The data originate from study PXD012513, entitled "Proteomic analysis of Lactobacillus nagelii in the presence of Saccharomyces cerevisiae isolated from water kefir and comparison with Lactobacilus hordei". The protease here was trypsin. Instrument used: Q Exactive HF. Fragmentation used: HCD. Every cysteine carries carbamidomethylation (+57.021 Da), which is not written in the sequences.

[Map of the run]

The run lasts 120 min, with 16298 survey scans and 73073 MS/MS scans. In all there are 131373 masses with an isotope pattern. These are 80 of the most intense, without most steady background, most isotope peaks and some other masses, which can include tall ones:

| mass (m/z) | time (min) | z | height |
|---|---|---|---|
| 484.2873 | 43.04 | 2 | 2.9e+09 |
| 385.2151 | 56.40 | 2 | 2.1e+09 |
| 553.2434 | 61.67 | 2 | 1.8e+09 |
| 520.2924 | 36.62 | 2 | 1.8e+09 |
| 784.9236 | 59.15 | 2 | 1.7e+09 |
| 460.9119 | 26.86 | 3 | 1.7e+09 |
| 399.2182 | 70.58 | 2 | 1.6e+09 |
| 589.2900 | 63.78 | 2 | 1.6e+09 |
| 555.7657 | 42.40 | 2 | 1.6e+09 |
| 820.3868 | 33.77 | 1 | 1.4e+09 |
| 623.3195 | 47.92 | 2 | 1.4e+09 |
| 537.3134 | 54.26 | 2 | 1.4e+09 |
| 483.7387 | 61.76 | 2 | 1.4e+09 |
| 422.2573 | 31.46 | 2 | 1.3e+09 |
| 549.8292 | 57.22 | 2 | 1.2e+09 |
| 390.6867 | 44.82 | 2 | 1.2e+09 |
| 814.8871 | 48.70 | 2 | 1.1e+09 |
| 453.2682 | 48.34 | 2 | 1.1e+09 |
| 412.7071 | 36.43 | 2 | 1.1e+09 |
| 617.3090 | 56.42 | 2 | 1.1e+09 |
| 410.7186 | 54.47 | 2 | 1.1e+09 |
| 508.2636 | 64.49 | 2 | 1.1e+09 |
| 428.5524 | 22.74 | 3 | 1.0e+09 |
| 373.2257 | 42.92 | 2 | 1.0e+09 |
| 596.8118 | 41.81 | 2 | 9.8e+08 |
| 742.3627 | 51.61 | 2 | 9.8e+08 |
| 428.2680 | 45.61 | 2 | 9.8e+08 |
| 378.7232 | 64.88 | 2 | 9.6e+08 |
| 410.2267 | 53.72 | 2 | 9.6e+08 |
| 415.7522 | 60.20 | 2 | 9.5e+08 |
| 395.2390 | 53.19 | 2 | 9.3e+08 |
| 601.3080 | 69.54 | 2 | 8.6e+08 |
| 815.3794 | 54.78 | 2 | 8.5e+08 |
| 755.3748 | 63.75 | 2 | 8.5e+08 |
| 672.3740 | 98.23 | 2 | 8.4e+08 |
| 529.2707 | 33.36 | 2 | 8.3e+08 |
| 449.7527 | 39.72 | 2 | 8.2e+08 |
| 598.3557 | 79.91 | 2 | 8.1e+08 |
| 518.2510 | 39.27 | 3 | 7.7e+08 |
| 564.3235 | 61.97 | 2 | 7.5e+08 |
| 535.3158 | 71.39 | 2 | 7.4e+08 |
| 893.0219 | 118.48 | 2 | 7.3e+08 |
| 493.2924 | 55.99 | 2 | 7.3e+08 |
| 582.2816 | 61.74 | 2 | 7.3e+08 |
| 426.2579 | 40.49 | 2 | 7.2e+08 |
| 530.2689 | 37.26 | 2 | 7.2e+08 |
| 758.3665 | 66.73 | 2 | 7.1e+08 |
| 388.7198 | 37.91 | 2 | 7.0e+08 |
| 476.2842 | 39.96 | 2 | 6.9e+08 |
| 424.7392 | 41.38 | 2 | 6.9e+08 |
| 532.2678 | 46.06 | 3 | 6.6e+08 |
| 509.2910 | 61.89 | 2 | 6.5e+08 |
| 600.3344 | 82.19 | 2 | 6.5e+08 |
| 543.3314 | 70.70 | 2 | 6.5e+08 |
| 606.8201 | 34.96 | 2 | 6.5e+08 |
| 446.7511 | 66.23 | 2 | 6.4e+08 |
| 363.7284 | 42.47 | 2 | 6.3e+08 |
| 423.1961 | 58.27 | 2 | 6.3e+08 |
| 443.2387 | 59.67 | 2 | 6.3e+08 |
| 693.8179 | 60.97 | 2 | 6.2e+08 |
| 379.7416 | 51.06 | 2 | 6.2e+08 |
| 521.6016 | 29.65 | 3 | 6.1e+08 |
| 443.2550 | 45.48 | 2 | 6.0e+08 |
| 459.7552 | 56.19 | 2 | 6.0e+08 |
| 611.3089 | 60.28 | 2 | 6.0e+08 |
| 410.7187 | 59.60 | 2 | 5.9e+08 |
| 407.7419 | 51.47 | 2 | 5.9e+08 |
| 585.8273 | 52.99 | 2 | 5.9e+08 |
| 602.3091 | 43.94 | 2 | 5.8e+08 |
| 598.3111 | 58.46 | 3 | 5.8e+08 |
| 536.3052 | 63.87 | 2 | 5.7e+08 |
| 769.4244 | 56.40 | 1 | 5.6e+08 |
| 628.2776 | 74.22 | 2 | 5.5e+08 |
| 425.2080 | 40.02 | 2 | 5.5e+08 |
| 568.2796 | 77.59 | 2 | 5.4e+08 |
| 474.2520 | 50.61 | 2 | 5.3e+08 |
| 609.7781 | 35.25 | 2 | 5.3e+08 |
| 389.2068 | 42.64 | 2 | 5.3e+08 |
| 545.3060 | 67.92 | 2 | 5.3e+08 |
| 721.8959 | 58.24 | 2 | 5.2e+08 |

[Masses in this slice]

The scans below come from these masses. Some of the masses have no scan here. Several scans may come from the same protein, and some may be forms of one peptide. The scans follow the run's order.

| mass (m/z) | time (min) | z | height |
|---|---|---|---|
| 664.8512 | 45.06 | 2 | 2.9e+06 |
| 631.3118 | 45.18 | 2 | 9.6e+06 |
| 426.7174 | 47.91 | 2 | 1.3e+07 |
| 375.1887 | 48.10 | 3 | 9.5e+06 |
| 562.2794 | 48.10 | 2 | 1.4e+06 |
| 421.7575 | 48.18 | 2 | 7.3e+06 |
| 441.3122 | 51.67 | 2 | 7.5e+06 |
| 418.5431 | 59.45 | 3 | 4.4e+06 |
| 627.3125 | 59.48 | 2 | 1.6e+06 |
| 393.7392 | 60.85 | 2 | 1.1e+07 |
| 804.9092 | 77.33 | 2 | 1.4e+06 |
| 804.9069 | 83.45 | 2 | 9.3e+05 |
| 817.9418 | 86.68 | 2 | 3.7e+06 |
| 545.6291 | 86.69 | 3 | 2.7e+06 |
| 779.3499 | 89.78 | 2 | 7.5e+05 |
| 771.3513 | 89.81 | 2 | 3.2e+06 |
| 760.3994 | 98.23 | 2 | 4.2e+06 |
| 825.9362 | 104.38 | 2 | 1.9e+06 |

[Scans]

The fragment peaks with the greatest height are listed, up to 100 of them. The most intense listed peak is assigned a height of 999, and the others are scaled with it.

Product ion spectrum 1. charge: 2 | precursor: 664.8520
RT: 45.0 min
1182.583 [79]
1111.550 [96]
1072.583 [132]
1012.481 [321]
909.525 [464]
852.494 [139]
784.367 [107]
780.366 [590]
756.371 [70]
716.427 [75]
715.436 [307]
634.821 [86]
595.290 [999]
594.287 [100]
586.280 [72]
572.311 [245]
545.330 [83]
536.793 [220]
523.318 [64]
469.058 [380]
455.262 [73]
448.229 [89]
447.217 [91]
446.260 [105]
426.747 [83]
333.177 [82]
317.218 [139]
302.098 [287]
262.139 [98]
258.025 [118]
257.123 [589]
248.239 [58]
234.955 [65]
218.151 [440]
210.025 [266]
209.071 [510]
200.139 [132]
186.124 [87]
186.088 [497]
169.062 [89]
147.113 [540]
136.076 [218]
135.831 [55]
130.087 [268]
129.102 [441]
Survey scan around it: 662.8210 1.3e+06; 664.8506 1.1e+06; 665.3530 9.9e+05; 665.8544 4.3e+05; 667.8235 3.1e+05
Fragment matches:
* 257.123 = b3
* 147.113 = y1
* 186.088 = b2
* 909.525 = y9
* 129.102 = y1-H2O
* 218.151 = y2
* 1012.481 = b10
* 715.436 = y7
* 130.087 = y1-NH3
* 572.311 = y11²⁺
* 536.793 = y10²⁺
* 136.076 = immonium Y
* 852.494 = y8
* 317.218 = y3
* 200.139 = y2-H2O
* 1072.583 = y10
* 784.367 = b8
* 446.260 = y4
* 1111.550 = b11
* 169.062 = b2-NH3
* 426.747 = y8²⁺
* 545.330 = y5
* 1182.583 = b12
* 455.262 = y9²⁺
Best match: ANAYGHGIVEVAK, probability 99%
From: Alanine racemase (BSQ49_02545, A0A3Q8CJT3, Liquorilactobacillus hordei)

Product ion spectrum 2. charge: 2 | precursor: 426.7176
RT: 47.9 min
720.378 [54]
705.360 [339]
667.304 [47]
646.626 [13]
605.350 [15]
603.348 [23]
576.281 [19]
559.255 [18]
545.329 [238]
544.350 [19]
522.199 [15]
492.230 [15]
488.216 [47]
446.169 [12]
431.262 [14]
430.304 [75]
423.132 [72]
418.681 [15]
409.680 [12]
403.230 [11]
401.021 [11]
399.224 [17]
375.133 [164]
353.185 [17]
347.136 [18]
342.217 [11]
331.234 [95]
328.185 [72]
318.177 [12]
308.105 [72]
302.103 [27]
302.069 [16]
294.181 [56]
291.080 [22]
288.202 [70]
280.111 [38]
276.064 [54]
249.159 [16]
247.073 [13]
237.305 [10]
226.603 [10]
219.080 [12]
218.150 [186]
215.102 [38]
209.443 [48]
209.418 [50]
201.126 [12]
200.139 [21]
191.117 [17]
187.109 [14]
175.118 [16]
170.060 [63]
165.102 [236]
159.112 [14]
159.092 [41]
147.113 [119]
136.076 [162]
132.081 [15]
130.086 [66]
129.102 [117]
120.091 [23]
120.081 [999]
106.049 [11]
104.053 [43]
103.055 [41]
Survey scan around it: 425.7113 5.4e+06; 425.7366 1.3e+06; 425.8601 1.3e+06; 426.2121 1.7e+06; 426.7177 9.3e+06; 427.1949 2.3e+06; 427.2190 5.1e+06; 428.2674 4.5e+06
Fragment matches:
* 120.081 = immonium F
* 705.360 = y6
* 545.329 = y5
* 218.150 = y2
* 375.133 = int(CDV)
* 147.113 = y1
* 129.102 = y1-H2O
* 331.234 = y3
* 430.304 = y4
* 308.105 = b2
* 328.185 = int(DVI)
* 423.132 = b3
* 130.086 = y1-NH3
* 276.064 = int(CD)
* 488.216 = int(CDVI)
* 215.102 = int(DV)
* 280.111 = a2
* 200.139 = y2-H2O
* 399.224 = int(DVIA)
* 353.185 = y6²⁺
* 522.199 = b4
* 187.109 = int(DV-CO)
* 201.126 = y2-NH3
Best match: FCDVIAK, probability 99%
From: Amino acid permease (BSQ49_02995, A0A3S6QN09, Liquorilactobacillus hordei)

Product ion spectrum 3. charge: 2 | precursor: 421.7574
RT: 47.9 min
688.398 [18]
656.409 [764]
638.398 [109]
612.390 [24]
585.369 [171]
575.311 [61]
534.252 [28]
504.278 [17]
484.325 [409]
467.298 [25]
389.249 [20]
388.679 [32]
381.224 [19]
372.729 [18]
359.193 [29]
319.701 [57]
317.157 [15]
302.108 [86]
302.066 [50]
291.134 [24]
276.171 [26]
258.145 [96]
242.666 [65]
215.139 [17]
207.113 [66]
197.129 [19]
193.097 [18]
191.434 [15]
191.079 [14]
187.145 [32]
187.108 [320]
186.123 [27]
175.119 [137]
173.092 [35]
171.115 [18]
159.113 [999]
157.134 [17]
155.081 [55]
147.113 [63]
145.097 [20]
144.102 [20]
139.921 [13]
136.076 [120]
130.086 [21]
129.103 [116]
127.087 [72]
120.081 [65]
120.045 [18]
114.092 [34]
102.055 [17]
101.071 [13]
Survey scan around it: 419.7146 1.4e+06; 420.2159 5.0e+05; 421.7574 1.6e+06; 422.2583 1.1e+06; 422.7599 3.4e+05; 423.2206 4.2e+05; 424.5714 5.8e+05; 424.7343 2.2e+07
Fragment matches:
* 159.113 = a2
* 656.409 = y6
* 484.325 = y4
* 187.108 = b2
* 585.369 = y5
* 175.119 = y1
* 638.398 = y6-H2O
* 258.145 = b3
* 242.666 = y4²⁺
* 319.701 = y6-H2O²⁺
* 173.092 = int(AT)
* 359.193 = b4
* 467.298 = y4-NH3
* 145.097 = int(AT-CO)
* 197.129 = int(PV)
Best match: SVATPVLR, probability 90%
From: Amino acid permease (BSQ49_02995, A0A3S6QN09, Liquorilactobacillus hordei)
Probable co-eluting peptide: GPIADTLR [z=2] - b2 155.081, y3 389.249, y4 504.278, y5 575.311, y6 688.398

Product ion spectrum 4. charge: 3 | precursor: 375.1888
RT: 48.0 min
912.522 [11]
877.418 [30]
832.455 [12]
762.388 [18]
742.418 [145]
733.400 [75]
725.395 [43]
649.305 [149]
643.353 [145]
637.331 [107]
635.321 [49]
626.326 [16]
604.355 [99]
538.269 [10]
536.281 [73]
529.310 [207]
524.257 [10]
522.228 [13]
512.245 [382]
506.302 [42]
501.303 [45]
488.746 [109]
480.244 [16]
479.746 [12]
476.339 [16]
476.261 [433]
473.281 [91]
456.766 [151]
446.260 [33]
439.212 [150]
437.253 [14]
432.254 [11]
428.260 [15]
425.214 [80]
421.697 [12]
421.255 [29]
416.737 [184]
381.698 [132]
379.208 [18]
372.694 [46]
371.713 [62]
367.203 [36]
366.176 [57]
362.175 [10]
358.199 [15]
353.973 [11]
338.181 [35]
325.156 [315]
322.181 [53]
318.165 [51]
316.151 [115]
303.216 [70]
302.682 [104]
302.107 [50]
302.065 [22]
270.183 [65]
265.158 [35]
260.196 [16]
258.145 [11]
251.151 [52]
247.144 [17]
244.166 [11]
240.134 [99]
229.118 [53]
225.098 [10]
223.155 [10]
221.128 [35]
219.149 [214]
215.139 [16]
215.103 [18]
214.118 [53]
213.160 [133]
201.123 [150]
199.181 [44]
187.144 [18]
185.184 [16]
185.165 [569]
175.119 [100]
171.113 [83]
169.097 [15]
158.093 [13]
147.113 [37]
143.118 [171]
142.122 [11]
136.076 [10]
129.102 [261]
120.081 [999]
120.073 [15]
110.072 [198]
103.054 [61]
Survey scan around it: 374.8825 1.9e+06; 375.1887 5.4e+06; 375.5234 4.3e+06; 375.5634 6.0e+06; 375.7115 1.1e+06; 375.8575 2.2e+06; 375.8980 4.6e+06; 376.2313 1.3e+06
Fragment matches:
* 120.081 = immonium F
* 512.245 = y4
* 325.156 = y5²⁺
* 219.149 = a2
* 110.072 = immonium H
* 439.212 = y7²⁺
* 649.305 = y5
* 381.698 = y6²⁺
* 316.151 = y5-H2O²⁺
* 488.746 = y8²⁺
* 175.119 = y1
* 425.214 = y3
* 366.176 = int(DLH)
* 372.694 = y6-H2O²⁺
* 338.181 = y2
* 877.418 = y7
* 762.388 = y6
* 247.144 = b2
* 158.093 = y1-NH3
* 479.746 = y8-H2O²⁺
* 362.175 = b3
* 136.076 = immonium Y
Best match: FVDLHSSYR, probability 99%
From: Amino acid permease (BSQ49_02995, A0A3S6QN09, Liquorilactobacillus hordei)
Probable co-eluting peptide: LVGIVNPEKR [z=3] - b2 213.160, b3 270.183, y2 303.216, y3 432.254, y4 529.310, y5 643.353, y6 742.418, y8 912.522

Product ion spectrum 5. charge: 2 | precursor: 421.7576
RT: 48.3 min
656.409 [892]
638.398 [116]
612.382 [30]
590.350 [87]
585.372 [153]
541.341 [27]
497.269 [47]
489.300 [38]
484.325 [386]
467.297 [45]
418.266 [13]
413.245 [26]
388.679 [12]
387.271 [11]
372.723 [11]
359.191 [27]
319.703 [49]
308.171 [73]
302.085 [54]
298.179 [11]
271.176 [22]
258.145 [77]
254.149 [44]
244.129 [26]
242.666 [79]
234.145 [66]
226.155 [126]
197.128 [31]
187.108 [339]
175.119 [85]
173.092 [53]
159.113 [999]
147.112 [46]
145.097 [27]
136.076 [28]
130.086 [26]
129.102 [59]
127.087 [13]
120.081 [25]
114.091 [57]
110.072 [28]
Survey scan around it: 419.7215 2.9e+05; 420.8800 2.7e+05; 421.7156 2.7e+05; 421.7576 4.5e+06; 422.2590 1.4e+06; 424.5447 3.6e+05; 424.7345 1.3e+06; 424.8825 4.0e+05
The same precursor as scan 3 and at about the same time. The peaks in common include scan 3's b2, b3, b4, y1, y4, y4²⁺, y5 and y6.
Fragment matches:
* 159.113 = a2
* 656.409 = y6
* 484.325 = y4
* 187.108 = b2
* 585.372 = y5
* 638.398 = y6-H2O
* 175.119 = y1
* 242.666 = y4²⁺
* 258.145 = b3
* 173.092 = int(AT)
* 319.703 = y6-H2O²⁺
* 467.297 = y4-NH3
* 197.128 = int(PV)
* 145.097 = int(AT-CO)
* 359.191 = b4
* 413.245 = precursor-NH3²⁺
* 271.176 = y2-NH3
* 298.179 = int(TPV)
* 387.271 = y3
Best match: SVATPVLR, probability 99%
From: Amino acid permease (BSQ49_02995, A0A3S6QN09, Liquorilactobacillus hordei)

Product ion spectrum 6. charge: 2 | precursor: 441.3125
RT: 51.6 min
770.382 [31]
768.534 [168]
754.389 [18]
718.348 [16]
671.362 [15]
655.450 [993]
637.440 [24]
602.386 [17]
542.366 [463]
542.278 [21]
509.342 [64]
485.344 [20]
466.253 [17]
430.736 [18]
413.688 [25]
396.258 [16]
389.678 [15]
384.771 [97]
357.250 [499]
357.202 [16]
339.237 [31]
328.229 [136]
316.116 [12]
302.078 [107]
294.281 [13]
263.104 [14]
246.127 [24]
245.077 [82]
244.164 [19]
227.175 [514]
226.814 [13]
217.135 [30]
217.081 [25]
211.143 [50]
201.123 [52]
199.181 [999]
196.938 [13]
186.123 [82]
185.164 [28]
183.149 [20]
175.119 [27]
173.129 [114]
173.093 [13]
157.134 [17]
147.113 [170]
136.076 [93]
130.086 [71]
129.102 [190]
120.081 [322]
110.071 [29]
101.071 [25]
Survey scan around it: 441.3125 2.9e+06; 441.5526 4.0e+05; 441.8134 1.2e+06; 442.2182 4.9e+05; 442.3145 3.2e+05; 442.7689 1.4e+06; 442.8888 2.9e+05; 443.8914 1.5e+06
Fragment matches:
* 199.181 = a2
* 655.450 = y6
* 227.175 = b2
* 357.250 = y3
* 542.366 = y5
* 129.102 = y1-H2O
* 147.113 = y1
* 768.534 = y7
* 328.229 = y6²⁺
* 384.771 = y7²⁺
* 186.123 = int(GK)
* 130.086 = y1-NH3
* 211.143 = int(PL)
* 339.237 = y3-H2O
* 183.149 = int(PL-CO)
* 485.344 = y4
* 396.258 = int(IGKP)
Best match: LLIGKPLK, probability 99%
From: Amino acid permease (BSQ49_02995, A0A3S6QN09, Liquorilactobacillus hordei)

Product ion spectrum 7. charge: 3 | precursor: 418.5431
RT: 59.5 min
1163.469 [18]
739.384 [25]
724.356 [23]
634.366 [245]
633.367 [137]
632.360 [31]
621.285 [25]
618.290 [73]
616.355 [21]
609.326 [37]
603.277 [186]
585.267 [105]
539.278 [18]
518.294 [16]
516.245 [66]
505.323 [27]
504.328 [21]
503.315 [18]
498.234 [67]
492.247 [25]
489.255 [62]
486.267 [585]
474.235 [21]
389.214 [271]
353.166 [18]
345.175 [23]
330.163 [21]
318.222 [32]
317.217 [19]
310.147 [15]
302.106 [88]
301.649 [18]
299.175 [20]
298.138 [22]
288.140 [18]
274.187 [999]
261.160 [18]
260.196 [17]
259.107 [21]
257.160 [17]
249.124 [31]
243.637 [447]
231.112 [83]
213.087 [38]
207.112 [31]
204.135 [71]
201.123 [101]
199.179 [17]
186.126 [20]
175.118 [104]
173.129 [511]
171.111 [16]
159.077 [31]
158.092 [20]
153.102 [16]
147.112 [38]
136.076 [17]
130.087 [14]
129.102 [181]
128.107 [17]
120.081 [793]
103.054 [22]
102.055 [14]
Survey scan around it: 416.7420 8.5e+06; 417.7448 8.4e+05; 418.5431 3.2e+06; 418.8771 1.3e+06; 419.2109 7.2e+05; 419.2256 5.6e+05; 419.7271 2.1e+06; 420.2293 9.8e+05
Fragment matches:
* 274.187 = y2
* 120.081 = immonium F
* 486.267 = y4
* 243.637 = y4²⁺
* 389.214 = y3
* 603.277 = b5-H2O
* 175.118 = y1
* 516.245 = b4-H2O
* 489.255 = y8²⁺
* 213.087 = int(PD)
* 249.124 = a2
* 492.247 = int(FKES)
* 621.285 = b5
* 345.175 = int(KES)
* 259.107 = b2-H2O
* 158.092 = y1-NH3
* 257.160 = y2-NH3
* 102.055 = a1
Best match: EFKESFPDVR, probability 99%
From: Amino acid permease (BSQ49_02995, A0A3S6QN09, Liquorilactobacillus hordei)

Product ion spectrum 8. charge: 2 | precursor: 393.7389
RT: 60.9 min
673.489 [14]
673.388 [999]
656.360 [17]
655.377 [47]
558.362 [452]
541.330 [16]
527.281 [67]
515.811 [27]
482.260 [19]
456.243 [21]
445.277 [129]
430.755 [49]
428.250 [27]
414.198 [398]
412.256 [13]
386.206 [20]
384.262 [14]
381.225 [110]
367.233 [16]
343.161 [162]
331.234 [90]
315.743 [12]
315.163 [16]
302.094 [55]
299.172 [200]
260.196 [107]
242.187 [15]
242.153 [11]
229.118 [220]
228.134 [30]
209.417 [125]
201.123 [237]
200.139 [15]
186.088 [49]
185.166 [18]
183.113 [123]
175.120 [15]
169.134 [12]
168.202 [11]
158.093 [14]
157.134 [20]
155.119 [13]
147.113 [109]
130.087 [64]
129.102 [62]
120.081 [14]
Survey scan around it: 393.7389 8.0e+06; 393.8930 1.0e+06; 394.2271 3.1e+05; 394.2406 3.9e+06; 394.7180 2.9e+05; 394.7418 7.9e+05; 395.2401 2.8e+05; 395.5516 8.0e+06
Fragment matches:
* 673.388 = y6
* 558.362 = y5
* 414.198 = int(DLNA)
* 201.123 = a2
* 229.118 = b2
* 299.172 = int(LNA)
* 343.161 = int(DLN)
* 445.277 = y4
* 147.113 = y1
* 260.196 = y2
* 331.234 = y3
* 527.281 = b5
* 130.087 = y1-NH3
* 129.102 = y1-H2O
* 186.088 = int(NA)
* 655.377 = y6-H2O
* 228.134 = int(LN)
* 428.250 = y4-NH3
* 456.243 = b4
* 656.360 = y6-NH3
* 541.330 = y5-NH3
* 242.187 = y2-H2O
* 200.139 = int(LN-CO)
* 158.093 = int(NA-CO)
* 412.256 = int(LNAI)
Best match: IDLNAIK, probability 99%
From: Alanine racemase (BSQ49_02545, A0A3Q8CJT3, Liquorilactobacillus hordei)

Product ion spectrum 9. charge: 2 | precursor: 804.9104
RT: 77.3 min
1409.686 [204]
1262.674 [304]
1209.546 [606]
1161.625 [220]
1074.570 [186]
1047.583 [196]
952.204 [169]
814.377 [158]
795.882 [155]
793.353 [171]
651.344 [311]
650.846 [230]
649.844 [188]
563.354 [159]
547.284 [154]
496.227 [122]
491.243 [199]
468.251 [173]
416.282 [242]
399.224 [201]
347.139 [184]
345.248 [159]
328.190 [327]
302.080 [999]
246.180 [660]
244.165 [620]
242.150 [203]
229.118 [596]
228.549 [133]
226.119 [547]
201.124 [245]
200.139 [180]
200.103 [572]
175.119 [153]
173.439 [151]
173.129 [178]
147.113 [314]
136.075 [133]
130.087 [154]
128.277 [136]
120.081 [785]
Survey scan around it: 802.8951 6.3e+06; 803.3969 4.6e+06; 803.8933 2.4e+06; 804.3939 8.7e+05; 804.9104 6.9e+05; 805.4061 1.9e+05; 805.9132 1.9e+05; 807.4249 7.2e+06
Fragment matches:
* 120.081 = immonium F
* 246.180 = y2
* 200.103 = b2
* 147.113 = y1
* 1262.674 = y11
* 416.282 = y4
* 1161.625 = y10
* 1047.583 = y9
* 347.139 = b3
* 345.248 = y3
* 563.354 = y5
* 130.087 = y1-NH3
Best match: AQM(ox)TNEQNLFAVVK, probability 90%
From: Alanine racemase (BSQ49_02545, A0A3Q8CJT3, Liquorilactobacillus hordei)

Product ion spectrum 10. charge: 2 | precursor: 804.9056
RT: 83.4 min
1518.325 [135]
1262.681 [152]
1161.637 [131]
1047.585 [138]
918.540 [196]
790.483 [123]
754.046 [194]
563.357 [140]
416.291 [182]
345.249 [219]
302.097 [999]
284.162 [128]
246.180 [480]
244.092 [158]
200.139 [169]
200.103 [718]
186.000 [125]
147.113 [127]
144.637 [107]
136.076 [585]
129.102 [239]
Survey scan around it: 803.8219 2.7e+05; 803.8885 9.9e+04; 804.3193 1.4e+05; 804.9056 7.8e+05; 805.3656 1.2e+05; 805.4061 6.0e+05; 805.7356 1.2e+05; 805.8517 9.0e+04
The same precursor as scan 9, but 6 min later. Shared peaks include that scan's y1, y2, y3, y4, y5, y9, y10 and y11.
Fragment matches:
* 200.103 = b2
* 246.180 = y2
* 129.102 = y1-H2O
* 345.249 = y3
* 918.540 = y8
* 416.291 = y4
* 244.092 = int(NE)
* 1262.681 = y11
* 563.357 = y5
* 1047.585 = y9
* 1161.637 = y10
* 147.113 = y1
* 790.483 = y7
Best match: AQM(ox)TNEQNLFAVVK, probability 99%
From: Alanine racemase (BSQ49_02545, A0A3Q8CJT3, Liquorilactobacillus hordei)

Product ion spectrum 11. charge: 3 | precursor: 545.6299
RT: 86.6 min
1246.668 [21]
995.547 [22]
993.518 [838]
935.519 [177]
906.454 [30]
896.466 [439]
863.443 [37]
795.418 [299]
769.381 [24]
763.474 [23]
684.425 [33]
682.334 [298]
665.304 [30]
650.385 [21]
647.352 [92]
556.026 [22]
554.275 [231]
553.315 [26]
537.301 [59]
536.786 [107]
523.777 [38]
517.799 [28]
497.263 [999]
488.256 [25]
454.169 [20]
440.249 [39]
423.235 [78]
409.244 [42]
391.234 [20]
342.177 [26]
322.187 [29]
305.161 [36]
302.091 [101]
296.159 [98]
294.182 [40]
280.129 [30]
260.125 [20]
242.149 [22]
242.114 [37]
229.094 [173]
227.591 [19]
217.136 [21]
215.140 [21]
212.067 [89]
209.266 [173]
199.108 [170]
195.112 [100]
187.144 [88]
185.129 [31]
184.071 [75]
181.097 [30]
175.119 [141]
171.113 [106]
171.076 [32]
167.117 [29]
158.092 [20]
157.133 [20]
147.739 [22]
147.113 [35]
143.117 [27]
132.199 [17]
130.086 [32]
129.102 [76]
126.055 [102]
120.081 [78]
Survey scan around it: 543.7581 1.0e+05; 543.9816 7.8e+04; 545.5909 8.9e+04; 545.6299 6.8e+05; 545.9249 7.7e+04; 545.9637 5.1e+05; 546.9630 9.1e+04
Fragment matches:
* 935.519 = y8
* 229.094 = b2
* 647.352 = y12²⁺
* 212.067 = b2-NH3
* 120.081 = immonium F
* 129.102 = y1-H2O
* 147.113 = y1
* 130.086 = y1-NH3
* 517.799 = y9²⁺
* 553.315 = y10²⁺
* 342.177 = b3
* 763.474 = y6
* 650.385 = y5
Best match: NNISTAVGDIDFLKK, probability 90%
From: Alanine racemase (BSQ49_02545, A0A3Q8CJT3, Liquorilactobacillus hordei)

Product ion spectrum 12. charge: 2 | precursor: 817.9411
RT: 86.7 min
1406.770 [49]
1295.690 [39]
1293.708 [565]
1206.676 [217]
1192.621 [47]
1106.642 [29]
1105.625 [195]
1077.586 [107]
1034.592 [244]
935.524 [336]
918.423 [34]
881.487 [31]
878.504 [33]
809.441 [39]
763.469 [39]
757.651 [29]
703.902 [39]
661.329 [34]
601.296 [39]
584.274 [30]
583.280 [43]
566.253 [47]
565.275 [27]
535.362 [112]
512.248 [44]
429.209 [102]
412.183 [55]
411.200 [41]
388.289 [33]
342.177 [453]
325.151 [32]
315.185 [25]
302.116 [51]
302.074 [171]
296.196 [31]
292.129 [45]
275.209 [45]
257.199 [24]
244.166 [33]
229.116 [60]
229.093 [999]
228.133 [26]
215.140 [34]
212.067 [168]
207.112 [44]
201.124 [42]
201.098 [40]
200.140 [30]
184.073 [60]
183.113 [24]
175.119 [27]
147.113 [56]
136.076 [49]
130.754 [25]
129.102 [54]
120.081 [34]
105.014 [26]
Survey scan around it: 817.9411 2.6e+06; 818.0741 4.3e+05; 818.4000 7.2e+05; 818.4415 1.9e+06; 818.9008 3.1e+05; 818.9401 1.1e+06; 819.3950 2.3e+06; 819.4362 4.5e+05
The same neutral mass as scan 11, in a different charge state and at about the same time. Recurring here: scan 11's b2, b3, y1, y6 and y8.
Fragment matches:
* 229.093 = b2
* 1293.708 = y12
* 342.177 = b3
* 935.524 = y8
* 1034.592 = y9
* 1206.676 = y11
* 1105.625 = y10
* 212.067 = b2-NH3
* 535.362 = y4
* 429.209 = b4
* 147.113 = y1
* 412.183 = b4-NH3
* 129.102 = y1-H2O
* 275.209 = y2
* 512.248 = b5-H2O
* 583.280 = b6-H2O
* 201.124 = int(IS)
* 411.200 = b4-H2O
* 201.098 = a2
* 809.441 = precursor-NH3²⁺
* 703.902 = y13²⁺
* 763.469 = y6
* 601.296 = b6
* 120.081 = immonium F
* 878.504 = y7
* 388.289 = y3
* 325.151 = b3-NH3
* 200.140 = int(NI-CO)
* 584.274 = b6-NH3
* 228.133 = int(NI)
* 257.199 = y2-H2O
* 183.113 = int(IS-H2O)
Best match: NNISTAVGDIDFLKK, probability 99%
From: Alanine racemase (BSQ49_02545, A0A3Q8CJT3, Liquorilactobacillus hordei)

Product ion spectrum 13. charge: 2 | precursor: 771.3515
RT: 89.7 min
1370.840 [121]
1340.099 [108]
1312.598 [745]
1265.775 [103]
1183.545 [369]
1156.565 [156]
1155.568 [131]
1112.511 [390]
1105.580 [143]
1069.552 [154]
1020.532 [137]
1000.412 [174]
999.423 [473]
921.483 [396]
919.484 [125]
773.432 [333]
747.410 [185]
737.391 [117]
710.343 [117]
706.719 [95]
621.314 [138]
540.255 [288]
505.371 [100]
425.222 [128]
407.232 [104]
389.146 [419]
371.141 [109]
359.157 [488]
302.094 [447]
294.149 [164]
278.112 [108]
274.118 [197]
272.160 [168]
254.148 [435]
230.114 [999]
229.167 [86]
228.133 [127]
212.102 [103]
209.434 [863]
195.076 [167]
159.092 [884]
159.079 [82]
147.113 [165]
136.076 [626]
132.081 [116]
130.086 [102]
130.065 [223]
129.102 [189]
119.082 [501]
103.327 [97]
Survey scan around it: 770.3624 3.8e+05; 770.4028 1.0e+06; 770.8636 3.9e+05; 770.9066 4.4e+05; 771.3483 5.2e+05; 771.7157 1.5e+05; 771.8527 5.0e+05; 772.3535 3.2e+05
Fragment matches:
* 230.114 = b2
* 1312.598 = y11
* 359.157 = b3
* 999.423 = y8
* 1112.511 = y9
* 1183.545 = y10
* 540.255 = y4
* 129.102 = y1-H2O
* 147.113 = y1
* 621.314 = y5-H2O
* 425.222 = y3
* 710.343 = y6
* 212.102 = b2-H2O
* 130.086 = y1-NH3
Best match: TQEALCEAVDFMK, probability 99%
From: Alanine racemase (BSQ49_02545, A0A3Q8CJT3, Liquorilactobacillus hordei)

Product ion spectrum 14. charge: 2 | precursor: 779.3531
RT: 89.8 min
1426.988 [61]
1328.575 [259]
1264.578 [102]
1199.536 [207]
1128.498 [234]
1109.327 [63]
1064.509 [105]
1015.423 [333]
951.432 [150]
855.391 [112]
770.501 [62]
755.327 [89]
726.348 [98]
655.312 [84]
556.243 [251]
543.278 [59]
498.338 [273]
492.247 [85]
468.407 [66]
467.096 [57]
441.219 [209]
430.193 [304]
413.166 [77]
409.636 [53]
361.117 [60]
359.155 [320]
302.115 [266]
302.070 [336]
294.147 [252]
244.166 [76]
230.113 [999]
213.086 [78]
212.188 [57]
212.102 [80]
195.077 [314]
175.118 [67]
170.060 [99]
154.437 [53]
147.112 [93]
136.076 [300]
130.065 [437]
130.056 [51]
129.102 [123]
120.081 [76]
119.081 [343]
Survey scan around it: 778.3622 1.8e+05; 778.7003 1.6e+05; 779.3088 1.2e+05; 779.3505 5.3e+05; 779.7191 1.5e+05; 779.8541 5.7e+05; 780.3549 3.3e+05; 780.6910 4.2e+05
Relative to scan 13, the neutral mass is about 16.00 Da heavier. Shared peaks include scan 13's b2, b3 and y1. Shifted by that mass: scan 13's y3 to 441.219, y6 to 726.348, y8 to 1015.423, y9 to 1128.498, y10 to 1199.536.
Fragment matches:
* 230.113 = b2
* 1015.423 = y8
* 359.155 = b3
* 430.193 = b4
* 1328.575 = y11
* 294.147 = y2
* 556.243 = y4
* 1128.498 = y9
* 441.219 = y3
* 1199.536 = y10
* 129.102 = y1-H2O
* 855.391 = y7
* 1064.509 = y9-CH4SO
* 1264.578 = y11-CH4SO
* 726.348 = y6
* 147.112 = y1
* 492.247 = y4-CH4SO
* 655.312 = y5
* 212.102 = b2-H2O
* 213.086 = b2-NH3
* 413.166 = b4-NH3
* 120.081 = immonium F
* 361.117 = int(CEA)
* 543.278 = b5
Best match: TQEALCEAVDFM(ox)K, probability 99%
From: Alanine racemase (BSQ49_02545, A0A3Q8CJT3, Liquorilactobacillus hordei)

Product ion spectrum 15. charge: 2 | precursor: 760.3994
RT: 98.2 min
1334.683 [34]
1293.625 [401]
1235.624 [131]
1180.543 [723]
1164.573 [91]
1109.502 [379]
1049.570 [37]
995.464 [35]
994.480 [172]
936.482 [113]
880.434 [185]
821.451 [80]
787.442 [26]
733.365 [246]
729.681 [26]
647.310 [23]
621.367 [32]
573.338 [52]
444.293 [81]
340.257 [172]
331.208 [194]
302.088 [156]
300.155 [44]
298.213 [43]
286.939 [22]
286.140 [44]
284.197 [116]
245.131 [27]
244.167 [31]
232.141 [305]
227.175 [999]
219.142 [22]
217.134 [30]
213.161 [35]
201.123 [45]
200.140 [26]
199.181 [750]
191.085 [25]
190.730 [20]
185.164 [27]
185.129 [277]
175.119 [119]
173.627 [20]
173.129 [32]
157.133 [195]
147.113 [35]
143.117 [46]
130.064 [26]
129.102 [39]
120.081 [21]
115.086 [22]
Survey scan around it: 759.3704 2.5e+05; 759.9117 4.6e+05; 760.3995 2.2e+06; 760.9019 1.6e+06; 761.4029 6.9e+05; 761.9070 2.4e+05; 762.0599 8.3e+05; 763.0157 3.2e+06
Fragment matches:
* 227.175 = b2
* 199.181 = a2
* 1180.543 = y10
* 1293.625 = y11
* 1109.502 = y9
* 232.141 = y2
* 185.129 = int(IA)
* 733.365 = y6
* 157.133 = int(IA-CO)
* 331.208 = y3
* 880.434 = y7
* 994.480 = y8
* 340.257 = b3
* 175.119 = y1
* 444.293 = y4
* 573.338 = y5
* 300.155 = int(IAD)
* 298.213 = int(LIA)
* 213.161 = int(IV)
* 185.164 = int(IV-CO)
* 787.442 = b7
* 647.310 = y11²⁺
* 120.081 = immonium F
Best match: ILIADNFCEIVGR, probability 99%
From: Alanine racemase (BSQ49_02545, A0A3Q8CJT3, Liquorilactobacillus hordei)

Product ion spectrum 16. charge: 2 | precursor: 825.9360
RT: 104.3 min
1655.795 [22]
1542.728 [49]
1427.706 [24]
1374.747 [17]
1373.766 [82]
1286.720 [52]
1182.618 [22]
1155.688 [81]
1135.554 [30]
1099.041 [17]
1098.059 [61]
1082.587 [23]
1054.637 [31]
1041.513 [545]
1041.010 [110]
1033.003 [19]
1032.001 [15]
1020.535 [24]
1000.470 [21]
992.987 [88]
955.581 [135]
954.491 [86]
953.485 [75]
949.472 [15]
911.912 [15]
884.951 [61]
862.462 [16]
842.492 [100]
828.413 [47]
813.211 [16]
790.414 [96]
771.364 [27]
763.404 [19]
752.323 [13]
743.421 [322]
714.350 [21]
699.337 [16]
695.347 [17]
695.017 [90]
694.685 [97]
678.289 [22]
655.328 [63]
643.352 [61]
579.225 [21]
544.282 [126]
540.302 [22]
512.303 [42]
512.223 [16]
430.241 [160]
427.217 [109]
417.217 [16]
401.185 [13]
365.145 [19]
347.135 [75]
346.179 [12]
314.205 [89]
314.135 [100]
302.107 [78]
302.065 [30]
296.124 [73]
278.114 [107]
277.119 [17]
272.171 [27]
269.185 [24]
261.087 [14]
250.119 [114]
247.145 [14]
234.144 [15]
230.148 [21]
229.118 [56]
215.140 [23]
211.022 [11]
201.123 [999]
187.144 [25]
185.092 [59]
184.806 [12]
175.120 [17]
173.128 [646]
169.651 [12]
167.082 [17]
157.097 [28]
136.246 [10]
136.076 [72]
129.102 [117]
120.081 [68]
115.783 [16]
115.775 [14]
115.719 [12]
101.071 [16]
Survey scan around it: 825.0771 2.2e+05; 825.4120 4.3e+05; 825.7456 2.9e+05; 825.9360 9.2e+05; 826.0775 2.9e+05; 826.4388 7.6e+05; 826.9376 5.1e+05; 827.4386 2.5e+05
Fragment matches:
* 743.421 = y6
* 955.581 = y8
* 250.119 = a2
* 278.114 = b2
* 842.492 = y7
* 314.205 = int(TVL)
* 1373.766 = y12
* 1155.688 = y10
* 347.135 = b3-H2O
* 136.076 = immonium Y
* 120.081 = immonium F
* 1286.720 = y11
* 1054.637 = y9
* 272.171 = y2
* 678.289 = b6-H2O
* 579.225 = b5-H2O
* 365.145 = b3
* 175.120 = y1
* 101.071 = immonium Q
* 261.087 = b2-NH3
Best match: NYSMTVLVPQFVPR, probability 99%
From: Amino acid permease (BSQ49_02995, A0A3S6QN09, Liquorilactobacillus hordei)

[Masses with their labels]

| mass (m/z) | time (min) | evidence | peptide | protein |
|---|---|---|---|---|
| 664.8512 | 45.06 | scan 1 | ANAYGHGIVEVAK | Alanine racemase (A0A3Q8CJT3) |
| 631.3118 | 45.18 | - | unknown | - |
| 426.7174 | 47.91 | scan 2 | FCDVIAK | Amino acid permease (A0A3S6QN09) |
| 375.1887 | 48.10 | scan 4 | FVDLHSSYR | Amino acid permease (A0A3S6QN09) |
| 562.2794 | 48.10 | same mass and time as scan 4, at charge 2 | FVDLHSSYR | Amino acid permease (A0A3S6QN09) |
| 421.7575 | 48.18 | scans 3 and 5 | SVATPVLR | Amino acid permease (A0A3S6QN09) |
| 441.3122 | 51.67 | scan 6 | LLIGKPLK | Amino acid permease (A0A3S6QN09) |
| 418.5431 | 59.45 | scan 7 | EFKESFPDVR | Amino acid permease (A0A3S6QN09) |
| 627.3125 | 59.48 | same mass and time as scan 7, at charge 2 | EFKESFPDVR | Amino acid permease (A0A3S6QN09) |
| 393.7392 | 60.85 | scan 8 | IDLNAIK | Alanine racemase (A0A3Q8CJT3) |
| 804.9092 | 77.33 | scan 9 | AQM(ox)TNEQNLFAVVK | Alanine racemase (A0A3Q8CJT3) |
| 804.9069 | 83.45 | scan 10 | AQM(ox)TNEQNLFAVVK | Alanine racemase (A0A3Q8CJT3) |
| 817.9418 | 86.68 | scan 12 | NNISTAVGDIDFLKK | Alanine racemase (A0A3Q8CJT3) |
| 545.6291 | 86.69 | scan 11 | NNISTAVGDIDFLKK | Alanine racemase (A0A3Q8CJT3) |
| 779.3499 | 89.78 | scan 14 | TQEALCEAVDFM(ox)K | Alanine racemase (A0A3Q8CJT3) |
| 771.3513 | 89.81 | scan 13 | TQEALCEAVDFMK | Alanine racemase (A0A3Q8CJT3) |
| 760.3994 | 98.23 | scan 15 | ILIADNFCEIVGR | Alanine racemase (A0A3Q8CJT3) |
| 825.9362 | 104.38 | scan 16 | NYSMTVLVPQFVPR | Amino acid permease (A0A3S6QN09) |

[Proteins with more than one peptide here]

- Scans 1, 8, 9, 10, 11, 12, 13, 14 and 15: 6 peptides of Alanine racemase (BSQ49_02545, A0A3Q8CJT3, Liquorilactobacillus hordei). These scans cover residues 13-19, 27-53, 100-114, 143-155 and 302-314 of its 373 residues.
- Scans 2, 3, 4, 5, 6, 7 and 16: 6 peptides of Amino acid permease (BSQ49_02995, A0A3S6QN09, Liquorilactobacillus hordei). These scans cover residues 8-15, 521-554 and 560-573 of its 609 residues.